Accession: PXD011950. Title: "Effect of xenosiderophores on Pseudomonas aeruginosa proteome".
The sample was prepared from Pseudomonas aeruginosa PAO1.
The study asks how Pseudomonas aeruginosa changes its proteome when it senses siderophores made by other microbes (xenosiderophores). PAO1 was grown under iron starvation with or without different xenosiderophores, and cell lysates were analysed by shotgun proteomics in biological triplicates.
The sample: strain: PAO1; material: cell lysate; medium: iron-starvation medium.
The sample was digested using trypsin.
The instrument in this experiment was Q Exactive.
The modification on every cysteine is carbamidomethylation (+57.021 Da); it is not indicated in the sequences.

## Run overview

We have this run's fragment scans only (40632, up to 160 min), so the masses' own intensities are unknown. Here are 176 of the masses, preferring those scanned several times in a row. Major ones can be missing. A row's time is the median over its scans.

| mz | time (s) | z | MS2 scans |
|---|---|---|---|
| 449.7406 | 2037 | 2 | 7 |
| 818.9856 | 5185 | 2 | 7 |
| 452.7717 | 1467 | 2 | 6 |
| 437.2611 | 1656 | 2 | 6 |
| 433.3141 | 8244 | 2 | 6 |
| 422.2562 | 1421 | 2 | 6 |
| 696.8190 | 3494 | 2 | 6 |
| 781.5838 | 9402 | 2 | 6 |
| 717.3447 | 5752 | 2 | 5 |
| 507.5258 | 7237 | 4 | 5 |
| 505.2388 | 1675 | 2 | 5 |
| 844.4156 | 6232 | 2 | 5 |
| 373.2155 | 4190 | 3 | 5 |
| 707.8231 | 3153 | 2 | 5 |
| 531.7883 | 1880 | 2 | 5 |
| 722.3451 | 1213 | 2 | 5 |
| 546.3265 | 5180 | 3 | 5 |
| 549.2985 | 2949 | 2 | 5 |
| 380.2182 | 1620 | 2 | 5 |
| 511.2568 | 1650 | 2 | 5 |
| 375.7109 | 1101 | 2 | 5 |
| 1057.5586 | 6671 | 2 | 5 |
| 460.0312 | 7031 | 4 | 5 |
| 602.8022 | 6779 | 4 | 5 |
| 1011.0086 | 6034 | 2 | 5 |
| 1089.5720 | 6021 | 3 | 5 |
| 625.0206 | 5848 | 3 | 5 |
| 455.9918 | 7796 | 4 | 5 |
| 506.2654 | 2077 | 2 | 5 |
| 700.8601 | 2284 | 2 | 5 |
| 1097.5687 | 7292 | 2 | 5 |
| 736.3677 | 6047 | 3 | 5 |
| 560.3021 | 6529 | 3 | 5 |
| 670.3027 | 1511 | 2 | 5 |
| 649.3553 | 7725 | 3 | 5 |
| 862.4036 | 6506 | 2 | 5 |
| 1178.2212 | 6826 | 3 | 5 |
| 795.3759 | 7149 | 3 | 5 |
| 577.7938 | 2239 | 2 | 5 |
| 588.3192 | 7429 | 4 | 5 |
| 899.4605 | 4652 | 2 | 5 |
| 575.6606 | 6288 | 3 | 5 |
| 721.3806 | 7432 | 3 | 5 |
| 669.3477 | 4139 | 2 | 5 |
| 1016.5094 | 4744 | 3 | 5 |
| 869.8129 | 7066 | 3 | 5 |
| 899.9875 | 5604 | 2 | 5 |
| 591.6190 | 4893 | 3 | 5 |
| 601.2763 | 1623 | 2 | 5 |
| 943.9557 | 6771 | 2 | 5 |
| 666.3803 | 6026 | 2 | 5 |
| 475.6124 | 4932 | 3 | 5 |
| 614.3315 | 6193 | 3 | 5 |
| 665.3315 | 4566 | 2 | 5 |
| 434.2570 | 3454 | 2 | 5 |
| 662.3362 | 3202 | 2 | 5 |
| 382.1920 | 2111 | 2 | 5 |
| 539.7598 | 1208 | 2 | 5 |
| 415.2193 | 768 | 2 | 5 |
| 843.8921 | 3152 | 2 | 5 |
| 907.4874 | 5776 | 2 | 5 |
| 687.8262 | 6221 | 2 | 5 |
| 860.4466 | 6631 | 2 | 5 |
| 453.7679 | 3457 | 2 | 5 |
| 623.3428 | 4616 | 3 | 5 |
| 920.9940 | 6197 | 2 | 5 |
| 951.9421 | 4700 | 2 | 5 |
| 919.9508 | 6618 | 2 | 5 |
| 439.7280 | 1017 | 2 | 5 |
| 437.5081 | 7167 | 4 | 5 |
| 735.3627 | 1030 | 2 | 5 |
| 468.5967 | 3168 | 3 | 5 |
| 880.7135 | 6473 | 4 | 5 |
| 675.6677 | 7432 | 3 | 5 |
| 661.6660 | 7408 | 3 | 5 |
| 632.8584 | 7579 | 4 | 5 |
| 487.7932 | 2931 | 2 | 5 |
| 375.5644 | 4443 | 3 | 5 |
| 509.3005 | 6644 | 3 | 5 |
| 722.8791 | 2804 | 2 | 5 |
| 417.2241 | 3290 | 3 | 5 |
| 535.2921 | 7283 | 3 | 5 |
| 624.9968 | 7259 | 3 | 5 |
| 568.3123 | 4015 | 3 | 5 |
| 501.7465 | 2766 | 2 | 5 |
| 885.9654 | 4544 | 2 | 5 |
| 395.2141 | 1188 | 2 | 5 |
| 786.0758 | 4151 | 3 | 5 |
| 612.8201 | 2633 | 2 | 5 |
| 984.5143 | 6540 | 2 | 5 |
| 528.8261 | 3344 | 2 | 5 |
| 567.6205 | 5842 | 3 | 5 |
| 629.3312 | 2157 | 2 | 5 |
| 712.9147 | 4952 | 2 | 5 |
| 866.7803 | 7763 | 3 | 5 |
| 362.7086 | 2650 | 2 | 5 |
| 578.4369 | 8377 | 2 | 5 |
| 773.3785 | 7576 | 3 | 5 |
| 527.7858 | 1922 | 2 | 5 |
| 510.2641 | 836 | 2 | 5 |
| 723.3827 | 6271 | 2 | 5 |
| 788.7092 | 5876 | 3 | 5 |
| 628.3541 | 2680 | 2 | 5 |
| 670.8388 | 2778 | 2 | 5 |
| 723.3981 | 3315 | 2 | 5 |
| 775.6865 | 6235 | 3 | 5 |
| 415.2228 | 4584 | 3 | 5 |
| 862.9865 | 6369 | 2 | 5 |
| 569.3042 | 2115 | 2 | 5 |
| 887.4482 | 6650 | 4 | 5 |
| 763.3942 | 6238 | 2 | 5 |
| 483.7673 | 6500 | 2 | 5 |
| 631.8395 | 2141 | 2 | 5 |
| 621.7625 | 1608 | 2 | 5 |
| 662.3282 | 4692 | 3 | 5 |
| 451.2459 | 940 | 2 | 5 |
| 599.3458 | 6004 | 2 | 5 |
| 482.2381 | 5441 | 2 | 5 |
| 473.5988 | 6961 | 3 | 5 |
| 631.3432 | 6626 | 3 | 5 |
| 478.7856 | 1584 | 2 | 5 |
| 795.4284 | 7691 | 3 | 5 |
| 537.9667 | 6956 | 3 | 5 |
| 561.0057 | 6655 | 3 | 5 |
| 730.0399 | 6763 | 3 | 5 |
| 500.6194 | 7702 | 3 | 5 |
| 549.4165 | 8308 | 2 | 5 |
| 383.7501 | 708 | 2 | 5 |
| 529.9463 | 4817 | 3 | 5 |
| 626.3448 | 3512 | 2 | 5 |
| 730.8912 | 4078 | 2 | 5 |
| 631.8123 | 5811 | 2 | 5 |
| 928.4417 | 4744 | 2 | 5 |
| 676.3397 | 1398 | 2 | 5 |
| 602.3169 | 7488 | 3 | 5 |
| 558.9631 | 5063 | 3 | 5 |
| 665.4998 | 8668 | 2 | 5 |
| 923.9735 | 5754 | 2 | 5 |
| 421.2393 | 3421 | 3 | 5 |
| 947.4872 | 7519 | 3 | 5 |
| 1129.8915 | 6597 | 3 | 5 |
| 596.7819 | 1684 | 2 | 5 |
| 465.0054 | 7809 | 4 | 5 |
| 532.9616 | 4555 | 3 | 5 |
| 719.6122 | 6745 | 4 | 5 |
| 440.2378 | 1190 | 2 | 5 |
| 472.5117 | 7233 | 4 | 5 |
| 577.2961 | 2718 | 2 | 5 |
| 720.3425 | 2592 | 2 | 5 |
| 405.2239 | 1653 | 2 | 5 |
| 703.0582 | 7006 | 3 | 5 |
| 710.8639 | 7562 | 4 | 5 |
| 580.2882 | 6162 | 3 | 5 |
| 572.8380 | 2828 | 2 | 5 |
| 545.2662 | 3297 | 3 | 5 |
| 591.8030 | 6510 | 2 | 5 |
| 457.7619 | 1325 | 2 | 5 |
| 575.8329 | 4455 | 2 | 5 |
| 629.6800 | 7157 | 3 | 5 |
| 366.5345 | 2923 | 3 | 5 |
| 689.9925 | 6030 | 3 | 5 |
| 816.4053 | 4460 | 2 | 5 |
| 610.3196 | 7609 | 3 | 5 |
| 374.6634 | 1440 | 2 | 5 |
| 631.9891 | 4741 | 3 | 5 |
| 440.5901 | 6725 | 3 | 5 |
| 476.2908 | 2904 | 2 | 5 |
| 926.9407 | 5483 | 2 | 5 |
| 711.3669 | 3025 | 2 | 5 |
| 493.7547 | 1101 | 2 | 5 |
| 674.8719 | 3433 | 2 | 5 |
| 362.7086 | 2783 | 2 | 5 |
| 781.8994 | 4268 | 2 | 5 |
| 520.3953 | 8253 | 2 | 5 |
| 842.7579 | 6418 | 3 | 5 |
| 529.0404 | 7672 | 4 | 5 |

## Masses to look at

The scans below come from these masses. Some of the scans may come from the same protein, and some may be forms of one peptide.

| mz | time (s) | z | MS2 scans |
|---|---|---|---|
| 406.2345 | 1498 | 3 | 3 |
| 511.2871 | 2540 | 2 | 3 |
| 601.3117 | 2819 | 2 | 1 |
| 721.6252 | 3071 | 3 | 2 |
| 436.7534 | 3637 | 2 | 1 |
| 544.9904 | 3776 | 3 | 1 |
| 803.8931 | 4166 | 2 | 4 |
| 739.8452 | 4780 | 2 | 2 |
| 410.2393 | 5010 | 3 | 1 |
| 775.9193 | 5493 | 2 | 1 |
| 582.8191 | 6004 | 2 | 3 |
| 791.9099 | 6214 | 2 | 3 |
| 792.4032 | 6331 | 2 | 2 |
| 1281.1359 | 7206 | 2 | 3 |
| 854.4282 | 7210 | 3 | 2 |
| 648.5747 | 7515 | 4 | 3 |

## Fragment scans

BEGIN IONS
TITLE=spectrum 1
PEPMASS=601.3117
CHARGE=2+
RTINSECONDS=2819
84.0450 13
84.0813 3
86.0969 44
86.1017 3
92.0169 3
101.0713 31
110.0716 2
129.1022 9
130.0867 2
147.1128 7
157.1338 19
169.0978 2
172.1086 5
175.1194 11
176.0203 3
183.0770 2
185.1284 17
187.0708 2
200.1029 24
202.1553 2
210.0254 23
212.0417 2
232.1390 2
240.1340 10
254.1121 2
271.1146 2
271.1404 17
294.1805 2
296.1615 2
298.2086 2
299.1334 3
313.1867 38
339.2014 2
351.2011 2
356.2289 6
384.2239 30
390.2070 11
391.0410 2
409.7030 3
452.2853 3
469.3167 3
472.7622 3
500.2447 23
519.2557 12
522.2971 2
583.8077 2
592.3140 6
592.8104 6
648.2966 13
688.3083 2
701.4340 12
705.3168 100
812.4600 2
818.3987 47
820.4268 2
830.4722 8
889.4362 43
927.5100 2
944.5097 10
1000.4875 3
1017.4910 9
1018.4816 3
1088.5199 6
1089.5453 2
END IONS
Interpreted peaks: 84.0450 imm E-18, 86.0969 imm L/I, 101.0713 imm Q, 157.1338 a2, 172.1086 int AQ-28, 175.1194 y1, 185.1284 b2, 187.0708 int GE, 200.1029 int AQ, 232.1390 y2, 271.1404 int AQA, 296.1615 b3-17, 313.1867 b3, 356.2289 a4, 384.2239 b4, 390.2070 y4, 409.7030 y8^2, 500.2447 y10-18^2, 519.2557 y5, 592.3140 p-18^2, 592.8104 p-18^2 13C, 648.2966 y6, 705.3168 y7, 818.3987 y8, 889.4362 y9, 1017.4910 y10, 1088.5199 y11
Ranking:
* IAQAIGEESAGR	very strong, 99%
From: DUF2064 domain-containing protein (PA3354, Q9HYP2)

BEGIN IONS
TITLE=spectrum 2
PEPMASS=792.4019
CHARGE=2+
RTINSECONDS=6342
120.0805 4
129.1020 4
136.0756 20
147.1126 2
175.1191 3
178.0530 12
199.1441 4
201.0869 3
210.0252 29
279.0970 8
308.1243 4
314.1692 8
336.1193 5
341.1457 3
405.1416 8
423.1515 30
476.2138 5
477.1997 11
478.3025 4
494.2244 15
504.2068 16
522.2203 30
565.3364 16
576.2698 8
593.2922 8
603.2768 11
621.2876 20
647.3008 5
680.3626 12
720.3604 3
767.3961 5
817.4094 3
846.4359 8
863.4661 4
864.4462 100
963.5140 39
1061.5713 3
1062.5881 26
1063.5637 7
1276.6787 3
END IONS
Interpreted peaks: 120.0805 imm F, 129.1020 y1-18, 136.0756 imm Y, 147.1126 y1, 199.1441 int VV, 279.0970 int YD, 308.1243 b3, 314.1692 int DVV, 336.1193 int GYD, 405.1416 b4-18, 423.1515 b4, 478.3025 y4, 494.2244 a5, 504.2068 b5-18, 522.2203 b5, 565.3364 y5, 593.2922 a6, 603.2768 b6-18, 621.2876 b6, 647.3008 int PSN[+0.9840]SFL, 680.3626 y6, 720.3604 b7, 767.3961 y7, 817.4094 b8, 846.4359 y8-18, 864.4462 y8, 963.5140 y9, 1062.5881 y10, 1276.6787 y12
Ranking:
* SGYDVVVPSN[+0.9840]SFLAK	very strong, 99%
From: Putrescine-binding periplasmic protein SpuD (spuD, Q9I6J1)

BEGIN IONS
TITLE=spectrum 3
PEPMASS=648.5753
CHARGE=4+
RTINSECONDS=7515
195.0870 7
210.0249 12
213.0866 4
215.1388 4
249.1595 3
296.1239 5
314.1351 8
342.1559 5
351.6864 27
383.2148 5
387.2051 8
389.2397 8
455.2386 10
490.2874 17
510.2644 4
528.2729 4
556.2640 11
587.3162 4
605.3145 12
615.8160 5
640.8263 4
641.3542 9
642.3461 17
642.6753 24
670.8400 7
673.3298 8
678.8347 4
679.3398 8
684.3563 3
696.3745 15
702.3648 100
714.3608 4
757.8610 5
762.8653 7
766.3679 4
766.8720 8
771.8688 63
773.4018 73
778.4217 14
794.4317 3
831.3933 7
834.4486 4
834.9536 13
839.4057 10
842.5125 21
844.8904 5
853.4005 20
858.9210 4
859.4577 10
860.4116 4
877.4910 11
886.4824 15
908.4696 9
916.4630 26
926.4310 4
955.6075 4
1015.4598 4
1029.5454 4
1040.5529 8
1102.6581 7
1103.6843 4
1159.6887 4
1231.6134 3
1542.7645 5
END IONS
Interpreted peaks: 213.0866 int PD, 215.1388 int TL, 296.1239 int PDT-18, 314.1351 int PDT, 351.6864 y6^2, 387.2051 y7^2, 389.2397 y3, 490.2874 y4, 510.2644 b5-18, 528.2729 b5, 556.2640 int PDTLE, 605.3145 y5, 641.3542 b6, 670.8400 b11^2, 684.3563 y6-18, 702.3648 y6, 714.3608 b12^2, 762.8653 b13-18^2, 771.8688 b13^2, 773.4018 y7, 778.4217 b7, 844.8904 b14-17^2, 853.4005 b14^2, 877.4910 b8, 886.4824 y8, 1040.5529 b9
Ranking:
* ADNKVLHVYNWSDYIAPDTLEK	very strong, 99%
From: Putrescine-binding periplasmic protein SpuD (spuD, Q9I6J1)

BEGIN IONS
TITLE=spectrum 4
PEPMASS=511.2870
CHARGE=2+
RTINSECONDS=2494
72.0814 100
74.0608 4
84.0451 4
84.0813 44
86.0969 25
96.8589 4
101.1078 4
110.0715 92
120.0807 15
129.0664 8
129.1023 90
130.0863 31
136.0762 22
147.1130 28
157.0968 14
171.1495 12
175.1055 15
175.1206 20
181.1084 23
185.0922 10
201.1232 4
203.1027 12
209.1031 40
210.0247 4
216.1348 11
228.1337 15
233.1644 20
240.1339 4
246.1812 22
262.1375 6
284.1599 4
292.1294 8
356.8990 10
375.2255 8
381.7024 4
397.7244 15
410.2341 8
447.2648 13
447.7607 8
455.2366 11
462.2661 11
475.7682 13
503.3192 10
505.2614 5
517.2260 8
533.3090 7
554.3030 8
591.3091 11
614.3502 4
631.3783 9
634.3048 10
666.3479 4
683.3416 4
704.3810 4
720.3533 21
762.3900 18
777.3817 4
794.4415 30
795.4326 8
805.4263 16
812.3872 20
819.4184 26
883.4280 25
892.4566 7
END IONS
Interpreted peaks: 72.0814 imm V, 84.0451 imm Q-17, 84.0813 imm K-17, 86.0969 imm L/I, 101.1078 imm K, 129.0664 b2, 129.1023 y1-18, 130.0863 y1-17, 136.0762 imm Y, 147.1130 y1, 228.1337 b3, 262.1375 y2, 375.2255 y3, 397.7244 y6^2, 447.2648 y7^2, 475.7682 y8^2, 503.3192 y4, 533.3090 int YQKL, 614.3502 y5-17, 631.3783 y5, 794.4415 y6
Ranking:
* AGVYQKLDK	very strong, 99%
From: Putrescine-binding periplasmic protein SpuD (spuD, Q9I6J1)

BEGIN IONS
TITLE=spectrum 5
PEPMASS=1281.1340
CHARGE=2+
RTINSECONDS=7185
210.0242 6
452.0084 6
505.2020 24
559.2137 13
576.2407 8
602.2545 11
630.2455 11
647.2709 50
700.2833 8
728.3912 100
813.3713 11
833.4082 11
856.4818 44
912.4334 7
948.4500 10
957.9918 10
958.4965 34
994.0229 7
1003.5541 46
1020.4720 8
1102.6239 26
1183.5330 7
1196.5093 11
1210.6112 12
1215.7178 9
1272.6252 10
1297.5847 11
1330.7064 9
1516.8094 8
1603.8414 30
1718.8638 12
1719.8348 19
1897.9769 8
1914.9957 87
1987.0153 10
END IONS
Interpreted peaks: 559.2137 b6-17, 576.2407 b6, 630.2455 b7-17, 647.2709 b7, 728.3912 y6, 856.4818 y7, 957.9918 y16^2, 1003.5541 y8, 1102.6239 y9, 1215.7178 y10, 1272.6252 p-17^2, 1516.8094 y12, 1603.8414 y13, 1718.8638 y14, 1897.9769 y16-17, 1914.9957 y16
Ranking:
* AAFGDNAPVDSWDLVFKPENIQK	strong, 90%
From: Putrescine-binding periplasmic protein SpuD (spuD, Q9I6J1)

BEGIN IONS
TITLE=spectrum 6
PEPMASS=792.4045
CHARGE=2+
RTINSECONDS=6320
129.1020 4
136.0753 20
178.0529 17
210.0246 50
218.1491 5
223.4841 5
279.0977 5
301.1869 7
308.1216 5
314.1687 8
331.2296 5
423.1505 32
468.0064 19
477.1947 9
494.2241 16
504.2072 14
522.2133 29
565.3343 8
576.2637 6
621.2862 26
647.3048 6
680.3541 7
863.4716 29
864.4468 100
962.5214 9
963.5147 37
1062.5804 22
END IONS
Same precursor as scan 2 and at about the same time. The peaks in common include that scan's b4, b5, b6, y5, y6, y8, y9 and y10.
Interpreted peaks: 129.1020 y1-18, 136.0753 imm Y, 218.1491 y2, 279.0977 int YD, 308.1216 b3, 314.1687 int DVV, 331.2296 y3, 423.1505 b4, 494.2241 a5, 504.2072 b5-18, 522.2133 b5, 565.3343 y5, 621.2862 b6, 647.3048 int PSN[+0.9840]SFL, 680.3541 y6, 864.4468 y8, 963.5147 y9, 1062.5804 y10
Ranking:
* SGYDVVVPSN[+0.9840]SFLAK	very strong, 98%
From: Putrescine-binding periplasmic protein SpuD (spuD, Q9I6J1)

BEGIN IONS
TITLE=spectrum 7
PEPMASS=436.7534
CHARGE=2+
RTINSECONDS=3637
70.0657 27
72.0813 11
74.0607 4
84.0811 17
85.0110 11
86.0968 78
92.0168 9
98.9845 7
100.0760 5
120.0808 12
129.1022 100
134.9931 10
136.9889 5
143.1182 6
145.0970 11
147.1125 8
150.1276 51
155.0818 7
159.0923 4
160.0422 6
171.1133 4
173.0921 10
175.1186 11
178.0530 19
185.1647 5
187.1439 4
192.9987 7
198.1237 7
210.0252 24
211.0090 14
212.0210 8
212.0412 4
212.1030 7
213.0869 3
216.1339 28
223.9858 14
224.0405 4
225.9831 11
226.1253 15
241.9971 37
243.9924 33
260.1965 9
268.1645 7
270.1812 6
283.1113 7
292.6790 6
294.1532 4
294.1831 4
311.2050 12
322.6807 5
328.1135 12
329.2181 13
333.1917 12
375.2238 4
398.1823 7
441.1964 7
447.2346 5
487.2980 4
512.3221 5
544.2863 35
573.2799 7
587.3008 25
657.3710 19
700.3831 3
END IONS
Interpreted peaks: 70.0657 imm P, 84.0811 imm K-17, 86.0968 imm L/I, 129.1022 y1-18, 147.1125 y1, 159.0923 imm W, 198.1237 b2-18, 216.1339 b2, 311.2050 b3-18, 329.2181 b3, 333.1917 y2, 398.1823 int PNW, 447.2346 y3, 544.2863 y4, 657.3710 y5
Ranking:
* SKLPNWK	very strong, 99%
From: Putrescine-binding periplasmic protein SpuD (spuD, Q9I6J1) (or a close relative)

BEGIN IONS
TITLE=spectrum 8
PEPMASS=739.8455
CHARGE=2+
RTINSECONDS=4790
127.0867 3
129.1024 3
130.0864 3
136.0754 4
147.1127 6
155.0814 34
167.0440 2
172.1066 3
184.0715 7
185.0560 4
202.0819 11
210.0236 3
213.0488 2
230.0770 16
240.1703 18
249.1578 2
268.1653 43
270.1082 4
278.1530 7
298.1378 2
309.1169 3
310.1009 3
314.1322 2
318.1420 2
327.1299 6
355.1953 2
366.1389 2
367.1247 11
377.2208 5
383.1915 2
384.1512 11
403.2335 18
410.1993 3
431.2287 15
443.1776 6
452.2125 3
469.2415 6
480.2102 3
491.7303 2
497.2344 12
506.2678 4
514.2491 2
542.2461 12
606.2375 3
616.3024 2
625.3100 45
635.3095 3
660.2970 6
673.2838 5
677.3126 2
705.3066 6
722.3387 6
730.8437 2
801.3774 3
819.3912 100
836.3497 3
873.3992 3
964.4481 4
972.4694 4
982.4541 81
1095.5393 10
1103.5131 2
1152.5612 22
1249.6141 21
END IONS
Interpreted peaks: 127.0867 int PG-28, 129.1024 y1-18, 130.0864 y1-17, 136.0754 imm Y, 147.1127 y1, 155.0814 int PG, 202.0819 a2, 213.0488 b2-17, 230.0770 b2, 268.1653 int PGI, 270.1082 int DPG, 278.1530 y2, 309.1169 b3-18, 310.1009 b3-17, 314.1322 int PSE, 327.1299 b3, 366.1389 b4-18, 367.1247 b4-17, 377.2208 y3, 383.1915 int DPGI, 384.1512 b4, 410.1993 y7^2, 431.2287 int PGIY, 443.1776 int PSEE, 469.2415 a5, 480.2102 b5-17, 491.7303 y8^2, 497.2344 b5, 506.2678 y4, 542.2461 int PSEEV, 616.3024 y11-18^2, 625.3100 y11^2, 635.3095 y5, 660.2970 b6, 673.2838 int PSEEVM, 705.3066 y6-17, 722.3387 y6, 730.8437 p-18^2, 801.3774 y7-18, 819.3912 y7, 964.4481 y8-18, 982.4541 y8, 1095.5393 y9, 1152.5612 y10, 1249.6141 y11
Ranking:
* NDPGIYPSEEVMK	very strong, 99%
From: Putrescine-binding periplasmic protein SpuD (spuD, Q9I6J1)

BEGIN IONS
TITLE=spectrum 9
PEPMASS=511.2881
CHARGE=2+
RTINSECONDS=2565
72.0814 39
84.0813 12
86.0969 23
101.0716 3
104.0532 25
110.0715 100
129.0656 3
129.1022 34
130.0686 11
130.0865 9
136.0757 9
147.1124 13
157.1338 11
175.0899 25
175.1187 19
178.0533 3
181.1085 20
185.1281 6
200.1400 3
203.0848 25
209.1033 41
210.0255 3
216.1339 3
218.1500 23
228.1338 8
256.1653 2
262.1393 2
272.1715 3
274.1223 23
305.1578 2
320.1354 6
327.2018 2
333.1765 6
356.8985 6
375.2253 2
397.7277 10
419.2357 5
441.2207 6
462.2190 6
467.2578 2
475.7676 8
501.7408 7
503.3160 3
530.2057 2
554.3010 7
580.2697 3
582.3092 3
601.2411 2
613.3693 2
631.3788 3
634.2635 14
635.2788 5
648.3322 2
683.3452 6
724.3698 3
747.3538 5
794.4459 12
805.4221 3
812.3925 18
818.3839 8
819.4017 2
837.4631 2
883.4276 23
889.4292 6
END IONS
The same precursor as scan 4. Recurring here: that scan's y1, y2, y3, y4, y5, y6, y6^2 and y8^2.
Interpreted peaks: 72.0814 imm V, 84.0813 imm K-17, 86.0969 imm L/I, 101.0716 a2, 129.0656 b2, 129.1022 y1-18, 130.0865 y1-17, 136.0757 imm Y, 147.1124 y1, 200.1400 a3, 228.1338 b3, 262.1393 y2, 375.2253 y3, 397.7277 y6^2, 467.2578 y8-17^2, 475.7676 y8^2, 503.3160 y4, 613.3693 y5-18, 631.3788 y5, 794.4459 y6
Ranking:
* AGVYQKLDK	very strong, 99%
From: Putrescine-binding periplasmic protein SpuD (spuD, Q9I6J1)
Probably co-isolated: HAEELHER, 2+, precursor 510.75. Ions: 175.1187 y1, 209.1033 b2, 441.2207 y3, 554.3010 y4, 580.2697 b5, 683.3452 y5, 812.3925 y6, 883.4276 y7

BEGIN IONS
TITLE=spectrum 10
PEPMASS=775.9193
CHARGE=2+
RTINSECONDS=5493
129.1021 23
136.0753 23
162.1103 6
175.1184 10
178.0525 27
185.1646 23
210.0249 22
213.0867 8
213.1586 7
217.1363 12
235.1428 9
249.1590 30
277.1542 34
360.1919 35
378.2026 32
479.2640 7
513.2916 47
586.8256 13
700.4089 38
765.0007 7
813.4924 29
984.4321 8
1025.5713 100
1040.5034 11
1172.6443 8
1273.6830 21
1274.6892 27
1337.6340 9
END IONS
Interpreted peaks: 136.0753 imm Y, 175.1184 y1, 213.0867 int PD, 249.1590 a2, 277.1542 b2, 360.1919 b3-18, 378.2026 b3, 513.2916 y9^2, 586.8256 y10^2, 700.4089 y6, 813.4924 y7, 1025.5713 y9, 1172.6443 y10, 1273.6830 y11, 1274.6892 y11 13C
Ranking:
* LYTFPDLPAKTQR selected as M+1	strong, 90%
From: Putrescine-binding periplasmic protein SpuD (spuD, Q9I6J1)

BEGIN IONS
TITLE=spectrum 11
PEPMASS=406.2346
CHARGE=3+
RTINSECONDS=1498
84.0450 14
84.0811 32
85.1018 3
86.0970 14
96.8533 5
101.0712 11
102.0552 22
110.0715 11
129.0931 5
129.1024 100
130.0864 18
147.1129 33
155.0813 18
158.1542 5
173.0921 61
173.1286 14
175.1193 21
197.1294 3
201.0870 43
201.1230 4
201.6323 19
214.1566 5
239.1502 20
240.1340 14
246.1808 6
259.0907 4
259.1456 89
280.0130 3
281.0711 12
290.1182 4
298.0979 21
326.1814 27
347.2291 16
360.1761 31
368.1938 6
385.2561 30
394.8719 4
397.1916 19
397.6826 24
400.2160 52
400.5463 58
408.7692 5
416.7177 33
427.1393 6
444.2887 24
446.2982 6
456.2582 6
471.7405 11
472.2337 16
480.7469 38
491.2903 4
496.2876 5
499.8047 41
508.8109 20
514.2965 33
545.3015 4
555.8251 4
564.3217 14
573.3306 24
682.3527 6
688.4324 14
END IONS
Interpreted peaks: 84.0450 imm E-18, 84.0811 imm K-17, 102.0552 imm E, 129.1024 y1-18, 130.0864 y1-17, 147.1129 y1, 173.0921 a2, 201.0870 b2, 246.1808 y2, 347.2291 y3, 408.7692 y7^2, 444.2887 y8^2, 446.2982 y4, 499.8047 y9-18^2, 508.8109 y9^2, 564.3217 y10-18^2, 573.3306 y10^2, 688.4324 y6
Ranking:
* AEEAKNKVTVK	very strong, 99%
From: Putrescine-binding periplasmic protein SpuD (spuD, Q9I6J1)

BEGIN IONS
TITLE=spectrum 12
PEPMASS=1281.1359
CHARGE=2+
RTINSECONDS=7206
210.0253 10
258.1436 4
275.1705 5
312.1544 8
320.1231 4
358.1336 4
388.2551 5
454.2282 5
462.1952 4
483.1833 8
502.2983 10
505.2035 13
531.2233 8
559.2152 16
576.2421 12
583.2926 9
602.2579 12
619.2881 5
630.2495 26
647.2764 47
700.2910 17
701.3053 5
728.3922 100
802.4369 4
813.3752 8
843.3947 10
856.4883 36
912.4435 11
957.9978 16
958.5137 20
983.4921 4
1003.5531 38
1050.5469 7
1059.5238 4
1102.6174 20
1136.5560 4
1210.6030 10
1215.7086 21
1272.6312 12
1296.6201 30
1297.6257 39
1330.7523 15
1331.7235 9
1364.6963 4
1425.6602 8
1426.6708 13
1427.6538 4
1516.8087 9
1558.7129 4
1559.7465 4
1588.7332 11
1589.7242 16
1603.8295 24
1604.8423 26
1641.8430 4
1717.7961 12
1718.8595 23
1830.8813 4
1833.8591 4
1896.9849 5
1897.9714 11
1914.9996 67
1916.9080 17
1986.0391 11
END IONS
Same precursor as scan 5 and at about the same time. The peaks in common include scan 5's y8, y9, y10, y12, y13, y14, y16 and y16^2.
Interpreted peaks: 258.1436 y2-17, 275.1705 y2, 312.1544 int PVD, 320.1231 int FGD, 358.1336 int GDNA, 388.2551 y3, 454.2282 int PENI, 462.1952 b5, 502.2983 y4, 559.2152 b6-17, 576.2421 b6, 630.2495 b7-17, 647.2764 b7, 700.2910 int PVDSWD, 728.3922 y6, 802.4369 y13^2, 843.3947 b9, 856.4883 y7, 957.9978 y16^2, 1003.5531 y8, 1050.5469 y18^2, 1102.6174 y9, 1136.5560 y20^2, 1215.7086 y10, 1272.6312 p-17^2, 1330.7523 y11, 1516.8087 y12, 1558.7129 b15, 1603.8295 y13, 1604.8423 y13 13C, 1718.8595 y14, 1833.8591 b17, 1896.9849 y16-18, 1897.9714 y16-17, 1914.9996 y16, 1986.0391 y17
Ranking:
* AAFGDNAPVDSWDLVFKPENIQK	very strong, 99%
From: Putrescine-binding periplasmic protein SpuD (spuD, Q9I6J1)

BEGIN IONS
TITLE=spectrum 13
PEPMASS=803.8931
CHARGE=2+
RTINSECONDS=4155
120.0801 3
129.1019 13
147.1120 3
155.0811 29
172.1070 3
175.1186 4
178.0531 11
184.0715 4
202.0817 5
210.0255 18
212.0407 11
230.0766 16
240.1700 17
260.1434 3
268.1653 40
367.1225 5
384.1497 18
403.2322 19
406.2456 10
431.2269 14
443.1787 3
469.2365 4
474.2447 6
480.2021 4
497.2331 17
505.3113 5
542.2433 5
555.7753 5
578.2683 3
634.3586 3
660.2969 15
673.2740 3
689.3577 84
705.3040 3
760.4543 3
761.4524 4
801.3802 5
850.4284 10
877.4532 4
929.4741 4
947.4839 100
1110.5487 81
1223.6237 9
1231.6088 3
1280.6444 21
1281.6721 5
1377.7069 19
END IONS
Against scan 8, the neutral mass is about 128.10 Da heavier. Shared peaks include that scan's b2, b4, b5, b6 and y1. Moved by the same mass: scan 8's y2 to 406.2456 (y3 here), y3 to 505.3113 (y4 here), y4 to 634.3586 (y5 here), y6 to 850.4284 (y7 here), y7 to 947.4839 (y8 here).
Interpreted peaks: 129.1019 y1-18, 147.1120 y1, 155.0811 int PG, 202.0817 a2, 230.0766 b2, 260.1434 int MK, 268.1653 int PGI, 367.1225 b4-17, 384.1497 b4, 406.2456 y3, 431.2269 int PGIY, 443.1787 int PSEE, 469.2365 a5, 474.2447 y8^2, 480.2021 b5-17, 497.2331 b5, 505.3113 y4, 542.2433 int PSEEV, 555.7753 y9^2, 634.3586 y5, 660.2969 b6, 689.3577 y12^2, 850.4284 y7, 929.4741 y8-18, 947.4839 y8, 1110.5487 y9, 1223.6237 y10, 1280.6444 y11, 1377.7069 y12
Ranking:
* NDPGIYPSEEVMKK	very strong, 99%
From: Putrescine-binding periplasmic protein SpuD (spuD, Q9I6J1)

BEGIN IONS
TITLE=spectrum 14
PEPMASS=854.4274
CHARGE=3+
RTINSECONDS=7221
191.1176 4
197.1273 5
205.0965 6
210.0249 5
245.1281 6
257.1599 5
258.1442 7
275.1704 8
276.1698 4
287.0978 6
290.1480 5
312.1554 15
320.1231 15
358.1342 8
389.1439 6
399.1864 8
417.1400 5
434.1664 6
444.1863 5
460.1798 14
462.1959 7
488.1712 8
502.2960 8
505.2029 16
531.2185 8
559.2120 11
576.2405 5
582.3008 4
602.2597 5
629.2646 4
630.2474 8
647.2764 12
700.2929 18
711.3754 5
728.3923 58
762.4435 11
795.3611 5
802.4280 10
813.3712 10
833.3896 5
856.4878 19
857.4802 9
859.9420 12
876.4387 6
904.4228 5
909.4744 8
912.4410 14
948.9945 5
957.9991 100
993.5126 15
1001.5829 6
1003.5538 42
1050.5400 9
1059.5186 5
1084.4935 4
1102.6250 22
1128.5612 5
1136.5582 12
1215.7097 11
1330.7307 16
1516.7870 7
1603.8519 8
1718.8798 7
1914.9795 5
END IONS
Same neutral mass as scan 12, in a different charge state and at about the same time. The peaks in common include that scan's y11, y13, y13^2, y14, y16, y16^2, y18^2 and y20^2.
Interpreted peaks: 197.1273 int PV, 205.0965 int FG, 257.1599 y2-18, 258.1442 y2-17, 275.1704 y2, 276.1698 int FK, 287.0978 int GDN, 290.1480 b3, 312.1554 int PVD, 320.1231 int FGD, 358.1342 int GDNA, 389.1439 int DSW, 399.1864 int PVDS, 434.1664 int FGDN, 444.1863 b5-18, 462.1959 b5, 502.2960 y4, 559.2120 b6-17, 576.2405 b6, 629.2646 b7-18, 630.2474 b7-17, 647.2764 b7, 700.2929 int PVDSWD, 711.3754 y6-17, 728.3923 y6, 802.4280 y13^2, 856.4878 y7, 859.9420 y14^2, 909.4744 y15^2, 948.9945 y16-18^2, 957.9991 y16^2, 993.5126 y17^2, 1003.5538 y8, 1050.5400 y18^2, 1102.6250 y9, 1136.5582 y20^2, 1215.7097 y10, 1330.7307 y11, 1603.8519 y13, 1718.8798 y14, 1914.9795 y16
Ranking:
* AAFGDNAPVDSWDLVFKPENIQK	very strong, 99%
From: Putrescine-binding periplasmic protein SpuD (spuD, Q9I6J1)

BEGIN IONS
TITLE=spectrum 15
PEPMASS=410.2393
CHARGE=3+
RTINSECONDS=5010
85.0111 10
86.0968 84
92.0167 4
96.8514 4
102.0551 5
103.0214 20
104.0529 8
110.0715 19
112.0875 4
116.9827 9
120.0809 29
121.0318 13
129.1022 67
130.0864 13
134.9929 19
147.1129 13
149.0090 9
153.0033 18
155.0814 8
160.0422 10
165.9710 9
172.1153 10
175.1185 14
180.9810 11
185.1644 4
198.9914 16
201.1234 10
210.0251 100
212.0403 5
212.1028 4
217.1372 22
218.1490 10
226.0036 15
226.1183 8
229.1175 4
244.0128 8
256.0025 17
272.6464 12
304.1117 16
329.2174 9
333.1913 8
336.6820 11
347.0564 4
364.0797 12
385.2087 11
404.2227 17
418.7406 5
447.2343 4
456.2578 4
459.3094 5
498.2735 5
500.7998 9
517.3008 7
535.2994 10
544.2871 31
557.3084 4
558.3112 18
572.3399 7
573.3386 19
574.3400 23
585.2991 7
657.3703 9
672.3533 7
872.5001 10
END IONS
Against scan 7, the neutral mass is about 356.20 Da heavier. Shared peaks include that scan's y1, y2, y3, y4 and y5. Shifted by that mass: scan 7's b2 to 572.3399 (b5 here).
Interpreted peaks: 86.0968 imm L/I, 129.1022 y1-18, 130.0864 y1-17, 147.1129 y1, 201.1234 a2, 229.1175 b2, 272.6464 y4^2, 329.2174 a3, 333.1913 y2, 447.2343 y3, 500.7998 y8^2, 544.2871 y4, 558.3112 y9^2, 572.3399 b5, 657.3703 y5, 872.5001 y7
Ranking:
* LDKSKLPNWK	very strong, 99%
From: Putrescine-binding periplasmic protein SpuD (spuD, Q9I6J1) (or a close relative)

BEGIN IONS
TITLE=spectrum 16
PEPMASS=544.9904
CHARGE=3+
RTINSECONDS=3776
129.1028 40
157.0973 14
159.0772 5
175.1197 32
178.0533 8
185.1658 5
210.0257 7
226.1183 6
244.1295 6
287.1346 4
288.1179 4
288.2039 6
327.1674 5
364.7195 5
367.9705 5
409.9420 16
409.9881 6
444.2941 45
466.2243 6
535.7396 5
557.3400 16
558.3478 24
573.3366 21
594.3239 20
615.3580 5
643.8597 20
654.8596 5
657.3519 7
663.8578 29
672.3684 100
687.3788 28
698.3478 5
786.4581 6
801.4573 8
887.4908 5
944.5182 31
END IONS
Interpreted peaks: none
Ranking: unidentified

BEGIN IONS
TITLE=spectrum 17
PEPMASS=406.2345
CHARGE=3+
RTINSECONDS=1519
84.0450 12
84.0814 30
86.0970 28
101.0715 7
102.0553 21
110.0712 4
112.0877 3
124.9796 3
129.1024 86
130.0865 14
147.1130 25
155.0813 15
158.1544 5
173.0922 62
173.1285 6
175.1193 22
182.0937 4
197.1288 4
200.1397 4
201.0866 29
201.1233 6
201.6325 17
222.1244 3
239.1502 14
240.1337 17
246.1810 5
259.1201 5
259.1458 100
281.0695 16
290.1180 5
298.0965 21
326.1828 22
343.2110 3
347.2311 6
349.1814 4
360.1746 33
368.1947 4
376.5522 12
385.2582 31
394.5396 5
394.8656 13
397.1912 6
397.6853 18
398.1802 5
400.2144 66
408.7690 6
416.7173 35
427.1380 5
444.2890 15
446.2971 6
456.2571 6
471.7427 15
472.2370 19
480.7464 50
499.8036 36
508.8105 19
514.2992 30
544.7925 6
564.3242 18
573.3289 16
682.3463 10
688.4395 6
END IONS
Same precursor as scan 11 and at about the same time. The peaks in common include scan 11's y2, y3, y4, y6, y7^2, y8^2, y9^2 and y10^2.
Interpreted peaks: 84.0450 imm E-18, 84.0814 imm K-17, 102.0553 imm E, 129.1024 y1-18, 130.0865 y1-17, 147.1130 y1, 173.0922 a2, 201.0866 b2, 246.1810 y2, 347.2311 y3, 408.7690 y7^2, 444.2890 y8^2, 446.2971 y4, 499.8036 y9-18^2, 508.8105 y9^2, 564.3242 y10-18^2, 573.3289 y10^2, 688.4395 y6
Ranking:
* AEEAKNKVTVK	very strong, 99%
From: Putrescine-binding periplasmic protein SpuD (spuD, Q9I6J1)

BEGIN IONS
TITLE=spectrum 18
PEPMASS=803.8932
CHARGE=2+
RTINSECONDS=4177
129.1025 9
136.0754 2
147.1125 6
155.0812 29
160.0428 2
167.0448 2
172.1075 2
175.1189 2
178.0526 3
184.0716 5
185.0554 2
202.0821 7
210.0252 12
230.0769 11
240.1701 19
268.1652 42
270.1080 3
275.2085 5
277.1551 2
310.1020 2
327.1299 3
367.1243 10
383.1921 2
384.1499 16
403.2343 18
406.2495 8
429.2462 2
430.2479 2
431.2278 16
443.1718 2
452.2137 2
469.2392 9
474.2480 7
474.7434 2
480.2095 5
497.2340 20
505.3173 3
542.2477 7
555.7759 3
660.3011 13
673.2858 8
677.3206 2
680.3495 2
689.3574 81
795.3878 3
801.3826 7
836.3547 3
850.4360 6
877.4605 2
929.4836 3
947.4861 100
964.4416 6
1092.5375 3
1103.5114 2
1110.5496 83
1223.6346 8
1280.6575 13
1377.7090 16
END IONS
The same precursor as scan 13 and at about the same time. Recurring here: scan 13's y8, y8^2, y9, y9^2, y10, y11, y12 and y12^2.
Interpreted peaks: 129.1025 y1-18, 136.0754 imm Y, 147.1125 y1, 155.0812 int PG, 202.0821 a2, 230.0769 b2, 268.1652 int PGI, 270.1080 int DPG, 275.2085 y2, 277.1551 int IY, 310.1020 b3-17, 327.1299 b3, 367.1243 b4-17, 383.1921 int DPGI, 384.1499 b4, 406.2495 y3, 431.2278 int PGIY, 469.2392 a5, 474.2480 y8^2, 480.2095 b5-17, 497.2340 b5, 505.3173 y4, 542.2477 int PSEEV, 555.7759 y9^2, 660.3011 b6, 673.2858 int PSEEVM, 680.3495 y12-18^2, 689.3574 y12^2, 795.3878 p-17^2, 850.4360 y7, 929.4836 y8-18, 947.4861 y8, 1092.5375 y9-18, 1110.5496 y9, 1223.6346 y10, 1280.6575 y11, 1377.7090 y12
Ranking:
* NDPGIYPSEEVMKK	very strong, 99%
From: Putrescine-binding periplasmic protein SpuD (spuD, Q9I6J1)

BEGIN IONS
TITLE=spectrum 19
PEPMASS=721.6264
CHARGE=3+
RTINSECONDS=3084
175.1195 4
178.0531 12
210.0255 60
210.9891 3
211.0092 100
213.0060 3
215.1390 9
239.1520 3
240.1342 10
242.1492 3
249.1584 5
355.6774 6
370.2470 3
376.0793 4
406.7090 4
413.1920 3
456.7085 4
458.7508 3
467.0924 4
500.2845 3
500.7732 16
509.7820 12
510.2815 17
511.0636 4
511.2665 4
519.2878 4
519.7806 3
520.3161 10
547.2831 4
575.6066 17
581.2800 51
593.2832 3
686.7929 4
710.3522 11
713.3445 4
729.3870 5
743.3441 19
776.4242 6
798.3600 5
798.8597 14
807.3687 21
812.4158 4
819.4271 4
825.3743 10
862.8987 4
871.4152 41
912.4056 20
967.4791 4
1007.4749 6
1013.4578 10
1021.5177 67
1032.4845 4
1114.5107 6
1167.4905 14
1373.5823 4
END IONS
Interpreted peaks: none
Ranking: unidentified

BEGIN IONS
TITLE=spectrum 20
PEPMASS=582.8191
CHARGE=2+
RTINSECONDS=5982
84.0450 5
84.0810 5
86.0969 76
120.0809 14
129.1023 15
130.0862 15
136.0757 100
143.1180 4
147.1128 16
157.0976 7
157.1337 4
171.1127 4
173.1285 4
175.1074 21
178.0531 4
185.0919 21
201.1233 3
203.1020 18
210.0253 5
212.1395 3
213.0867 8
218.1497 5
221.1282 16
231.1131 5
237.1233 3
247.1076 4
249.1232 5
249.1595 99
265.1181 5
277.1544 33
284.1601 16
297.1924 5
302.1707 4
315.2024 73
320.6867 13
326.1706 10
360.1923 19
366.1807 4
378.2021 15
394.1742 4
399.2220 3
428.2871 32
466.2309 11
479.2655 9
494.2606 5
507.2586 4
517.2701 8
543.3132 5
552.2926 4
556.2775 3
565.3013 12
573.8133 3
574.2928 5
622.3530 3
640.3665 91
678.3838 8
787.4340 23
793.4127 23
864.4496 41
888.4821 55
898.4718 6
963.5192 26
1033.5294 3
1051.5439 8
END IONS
Interpreted peaks: 84.0810 imm K-17, 86.0969 imm L/I, 120.0809 imm F, 129.1023 y1-18, 130.0862 y1-17, 136.0757 imm Y, 147.1128 y1, 185.0919 int PD-28, 201.1233 y2-17, 213.0867 int PD, 218.1497 y2, 221.1282 int TF-28, 231.1131 int TF-18, 237.1233 int YT-28, 247.1076 int YT-18, 249.1232 int TF, 249.1595 a2, 265.1181 int YT, 277.1544 b2, 297.1924 y3-18, 315.2024 y3, 320.6867 y6^2, 326.1706 int PDL, 360.1923 b3-18, 378.2021 b3, 428.2871 y4, 494.2606 int PDLPA, 507.2586 b4-18, 517.2701 y9-18^2, 543.3132 y5, 573.8133 p-18^2, 622.3530 y6-18, 640.3665 y6, 787.4340 y7, 888.4821 y8, 1033.5294 y9-18, 1051.5439 y9
Ranking:
* LYTFPDLPAK	very strong, 99%
From: Putrescine-binding periplasmic protein SpuD (spuD, Q9I6J1)
Probably co-isolated: TTVADIVSTMK, 2+, precursor 583.31. Ions: 203.1020 b2, 302.1707 b3, 466.2309 y4, 565.3013 y5, 678.3838 y6, 793.4127 y7, 864.4496 y8, 963.5192 y9

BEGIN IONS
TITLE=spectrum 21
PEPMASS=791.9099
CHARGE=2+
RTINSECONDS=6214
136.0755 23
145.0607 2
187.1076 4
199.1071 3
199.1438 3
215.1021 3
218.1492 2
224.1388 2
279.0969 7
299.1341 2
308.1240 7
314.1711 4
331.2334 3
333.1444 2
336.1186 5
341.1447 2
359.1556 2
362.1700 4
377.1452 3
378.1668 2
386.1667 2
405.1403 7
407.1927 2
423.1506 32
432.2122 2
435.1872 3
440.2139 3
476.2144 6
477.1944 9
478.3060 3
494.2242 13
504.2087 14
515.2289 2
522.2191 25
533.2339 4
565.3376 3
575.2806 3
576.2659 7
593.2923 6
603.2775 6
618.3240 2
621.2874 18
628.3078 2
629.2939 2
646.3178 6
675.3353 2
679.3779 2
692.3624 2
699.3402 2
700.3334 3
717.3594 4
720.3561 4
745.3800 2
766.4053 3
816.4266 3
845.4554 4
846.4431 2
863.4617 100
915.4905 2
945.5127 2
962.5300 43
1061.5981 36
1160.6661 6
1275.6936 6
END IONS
Relative to scan 2, this peptide measures about 0.98 Da lighter. Recurring here: scan 2's b3, b4, b5, b6, b7, y4 and y5. Moved by the same mass: scan 2's y6 to 679.3779, y7 to 766.4053, y8 to 863.4617, y9 to 962.5300, y10 to 1061.5981.
Interpreted peaks: 136.0755 imm Y, 145.0607 b2, 187.1076 int DV-28, 199.1438 int VV, 215.1021 int DV, 218.1492 y2, 279.0969 int YD, 299.1341 int PSN, 308.1240 b3, 314.1711 int DVV, 331.2334 y3, 336.1186 int GYD, 378.1668 int YDV, 386.1667 int PSNS, 405.1403 b4-18, 423.1506 b4, 435.1872 int GYDV, 478.3060 y4, 494.2242 a5, 504.2087 b5-18, 522.2191 b5, 533.2339 int PSNSF, 565.3376 y5, 593.2923 a6, 603.2775 b6-18, 621.2874 b6, 646.3178 int PSNSFL, 679.3779 y6, 692.3624 a7, 720.3561 b7, 766.4053 y7, 845.4554 y8-18, 846.4431 y8-17, 863.4617 y8, 962.5300 y9, 1061.5981 y10, 1160.6661 y11, 1275.6936 y12
Ranking:
* SGYDVVVPSNSFLAK	very strong, 99%
From: Putrescine-binding periplasmic protein SpuD (spuD, Q9I6J1)

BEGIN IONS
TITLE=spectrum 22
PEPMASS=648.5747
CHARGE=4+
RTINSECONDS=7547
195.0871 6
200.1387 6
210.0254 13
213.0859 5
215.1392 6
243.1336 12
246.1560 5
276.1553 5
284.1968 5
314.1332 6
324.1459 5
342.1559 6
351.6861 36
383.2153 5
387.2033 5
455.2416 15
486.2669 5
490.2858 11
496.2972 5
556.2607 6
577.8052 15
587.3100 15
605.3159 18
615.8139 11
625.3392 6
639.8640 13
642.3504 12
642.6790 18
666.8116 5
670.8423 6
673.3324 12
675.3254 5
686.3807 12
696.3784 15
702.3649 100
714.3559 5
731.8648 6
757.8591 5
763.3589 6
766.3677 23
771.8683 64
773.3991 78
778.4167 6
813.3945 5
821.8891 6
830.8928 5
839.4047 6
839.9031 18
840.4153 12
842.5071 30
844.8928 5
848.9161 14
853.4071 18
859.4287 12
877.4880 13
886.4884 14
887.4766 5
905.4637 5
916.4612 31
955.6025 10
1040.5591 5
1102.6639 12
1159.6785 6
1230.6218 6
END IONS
Same precursor as scan 3. Shared peaks include that scan's b14^2, y4, y5, y6, y6^2, y7, y7^2 and y8.
Interpreted peaks: 213.0859 int PD, 215.1392 int TL, 243.1336 int LE, 276.1553 y2, 314.1332 int PDT, 351.6861 y6^2, 387.2033 y7^2, 490.2858 y4, 556.2607 int PDTLE, 577.8052 b10^2, 587.3100 y5-18, 605.3159 y5, 670.8423 b11^2, 702.3649 y6, 714.3559 b12^2, 763.3589 b13-17^2, 771.8683 b13^2, 773.3991 y7, 778.4167 b7, 844.8928 b14-17^2, 853.4071 b14^2, 877.4880 b8, 886.4884 y8, 1040.5591 b9
Ranking:
* ADNKVLHVYNWSDYIAPDTLEK	very strong, 99%
From: Putrescine-binding periplasmic protein SpuD (spuD, Q9I6J1)

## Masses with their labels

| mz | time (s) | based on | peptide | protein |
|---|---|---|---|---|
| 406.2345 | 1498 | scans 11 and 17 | AEEAKNKVTVK | spuD |
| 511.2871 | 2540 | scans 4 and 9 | AGVYQKLDK | spuD |
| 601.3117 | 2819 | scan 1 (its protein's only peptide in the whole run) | IAQAIGEESAGR | DUF2064 domain-containing protein (Q9HYP2) (rests on one peptide) |
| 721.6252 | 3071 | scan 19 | not assigned | - |
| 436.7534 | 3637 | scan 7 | SKLPNWK | spuD (or a close relative) |
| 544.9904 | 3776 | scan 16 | not assigned | - |
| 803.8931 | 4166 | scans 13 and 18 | NDPGIYPSEEVMKK | spuD |
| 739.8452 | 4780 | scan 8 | NDPGIYPSEEVMK | spuD |
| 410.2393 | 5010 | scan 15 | LDKSKLPNWK | spuD (or a close relative) |
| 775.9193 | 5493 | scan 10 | LYTFPDLPAKTQR selected as M+1 | spuD |
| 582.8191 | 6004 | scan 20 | LYTFPDLPAK | spuD |
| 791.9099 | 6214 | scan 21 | SGYDVVVPSNSFLAK | spuD |
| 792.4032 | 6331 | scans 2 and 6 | SGYDVVVPSN[+0.9840]SFLAK | spuD |
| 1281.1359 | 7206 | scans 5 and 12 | AAFGDNAPVDSWDLVFKPENIQK | spuD |
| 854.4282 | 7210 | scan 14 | AAFGDNAPVDSWDLVFKPENIQK | spuD |
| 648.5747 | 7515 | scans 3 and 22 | ADNKVLHVYNWSDYIAPDTLEK | spuD |

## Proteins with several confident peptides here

- Scans 2, 3, 4, 5, 6, 7, 8, 9, 10, 11, 12, 13, 14, 15, 17, 18, 20, 21 and 22: 11 peptides of Putrescine-binding periplasmic protein SpuD (spuD, Q9I6J1). These scans cover residues 25-46, 75-89, 93-108, 147-169, 252-262 and 328-354 of its 367 residues. 2 of the peptides could also come from a close relative.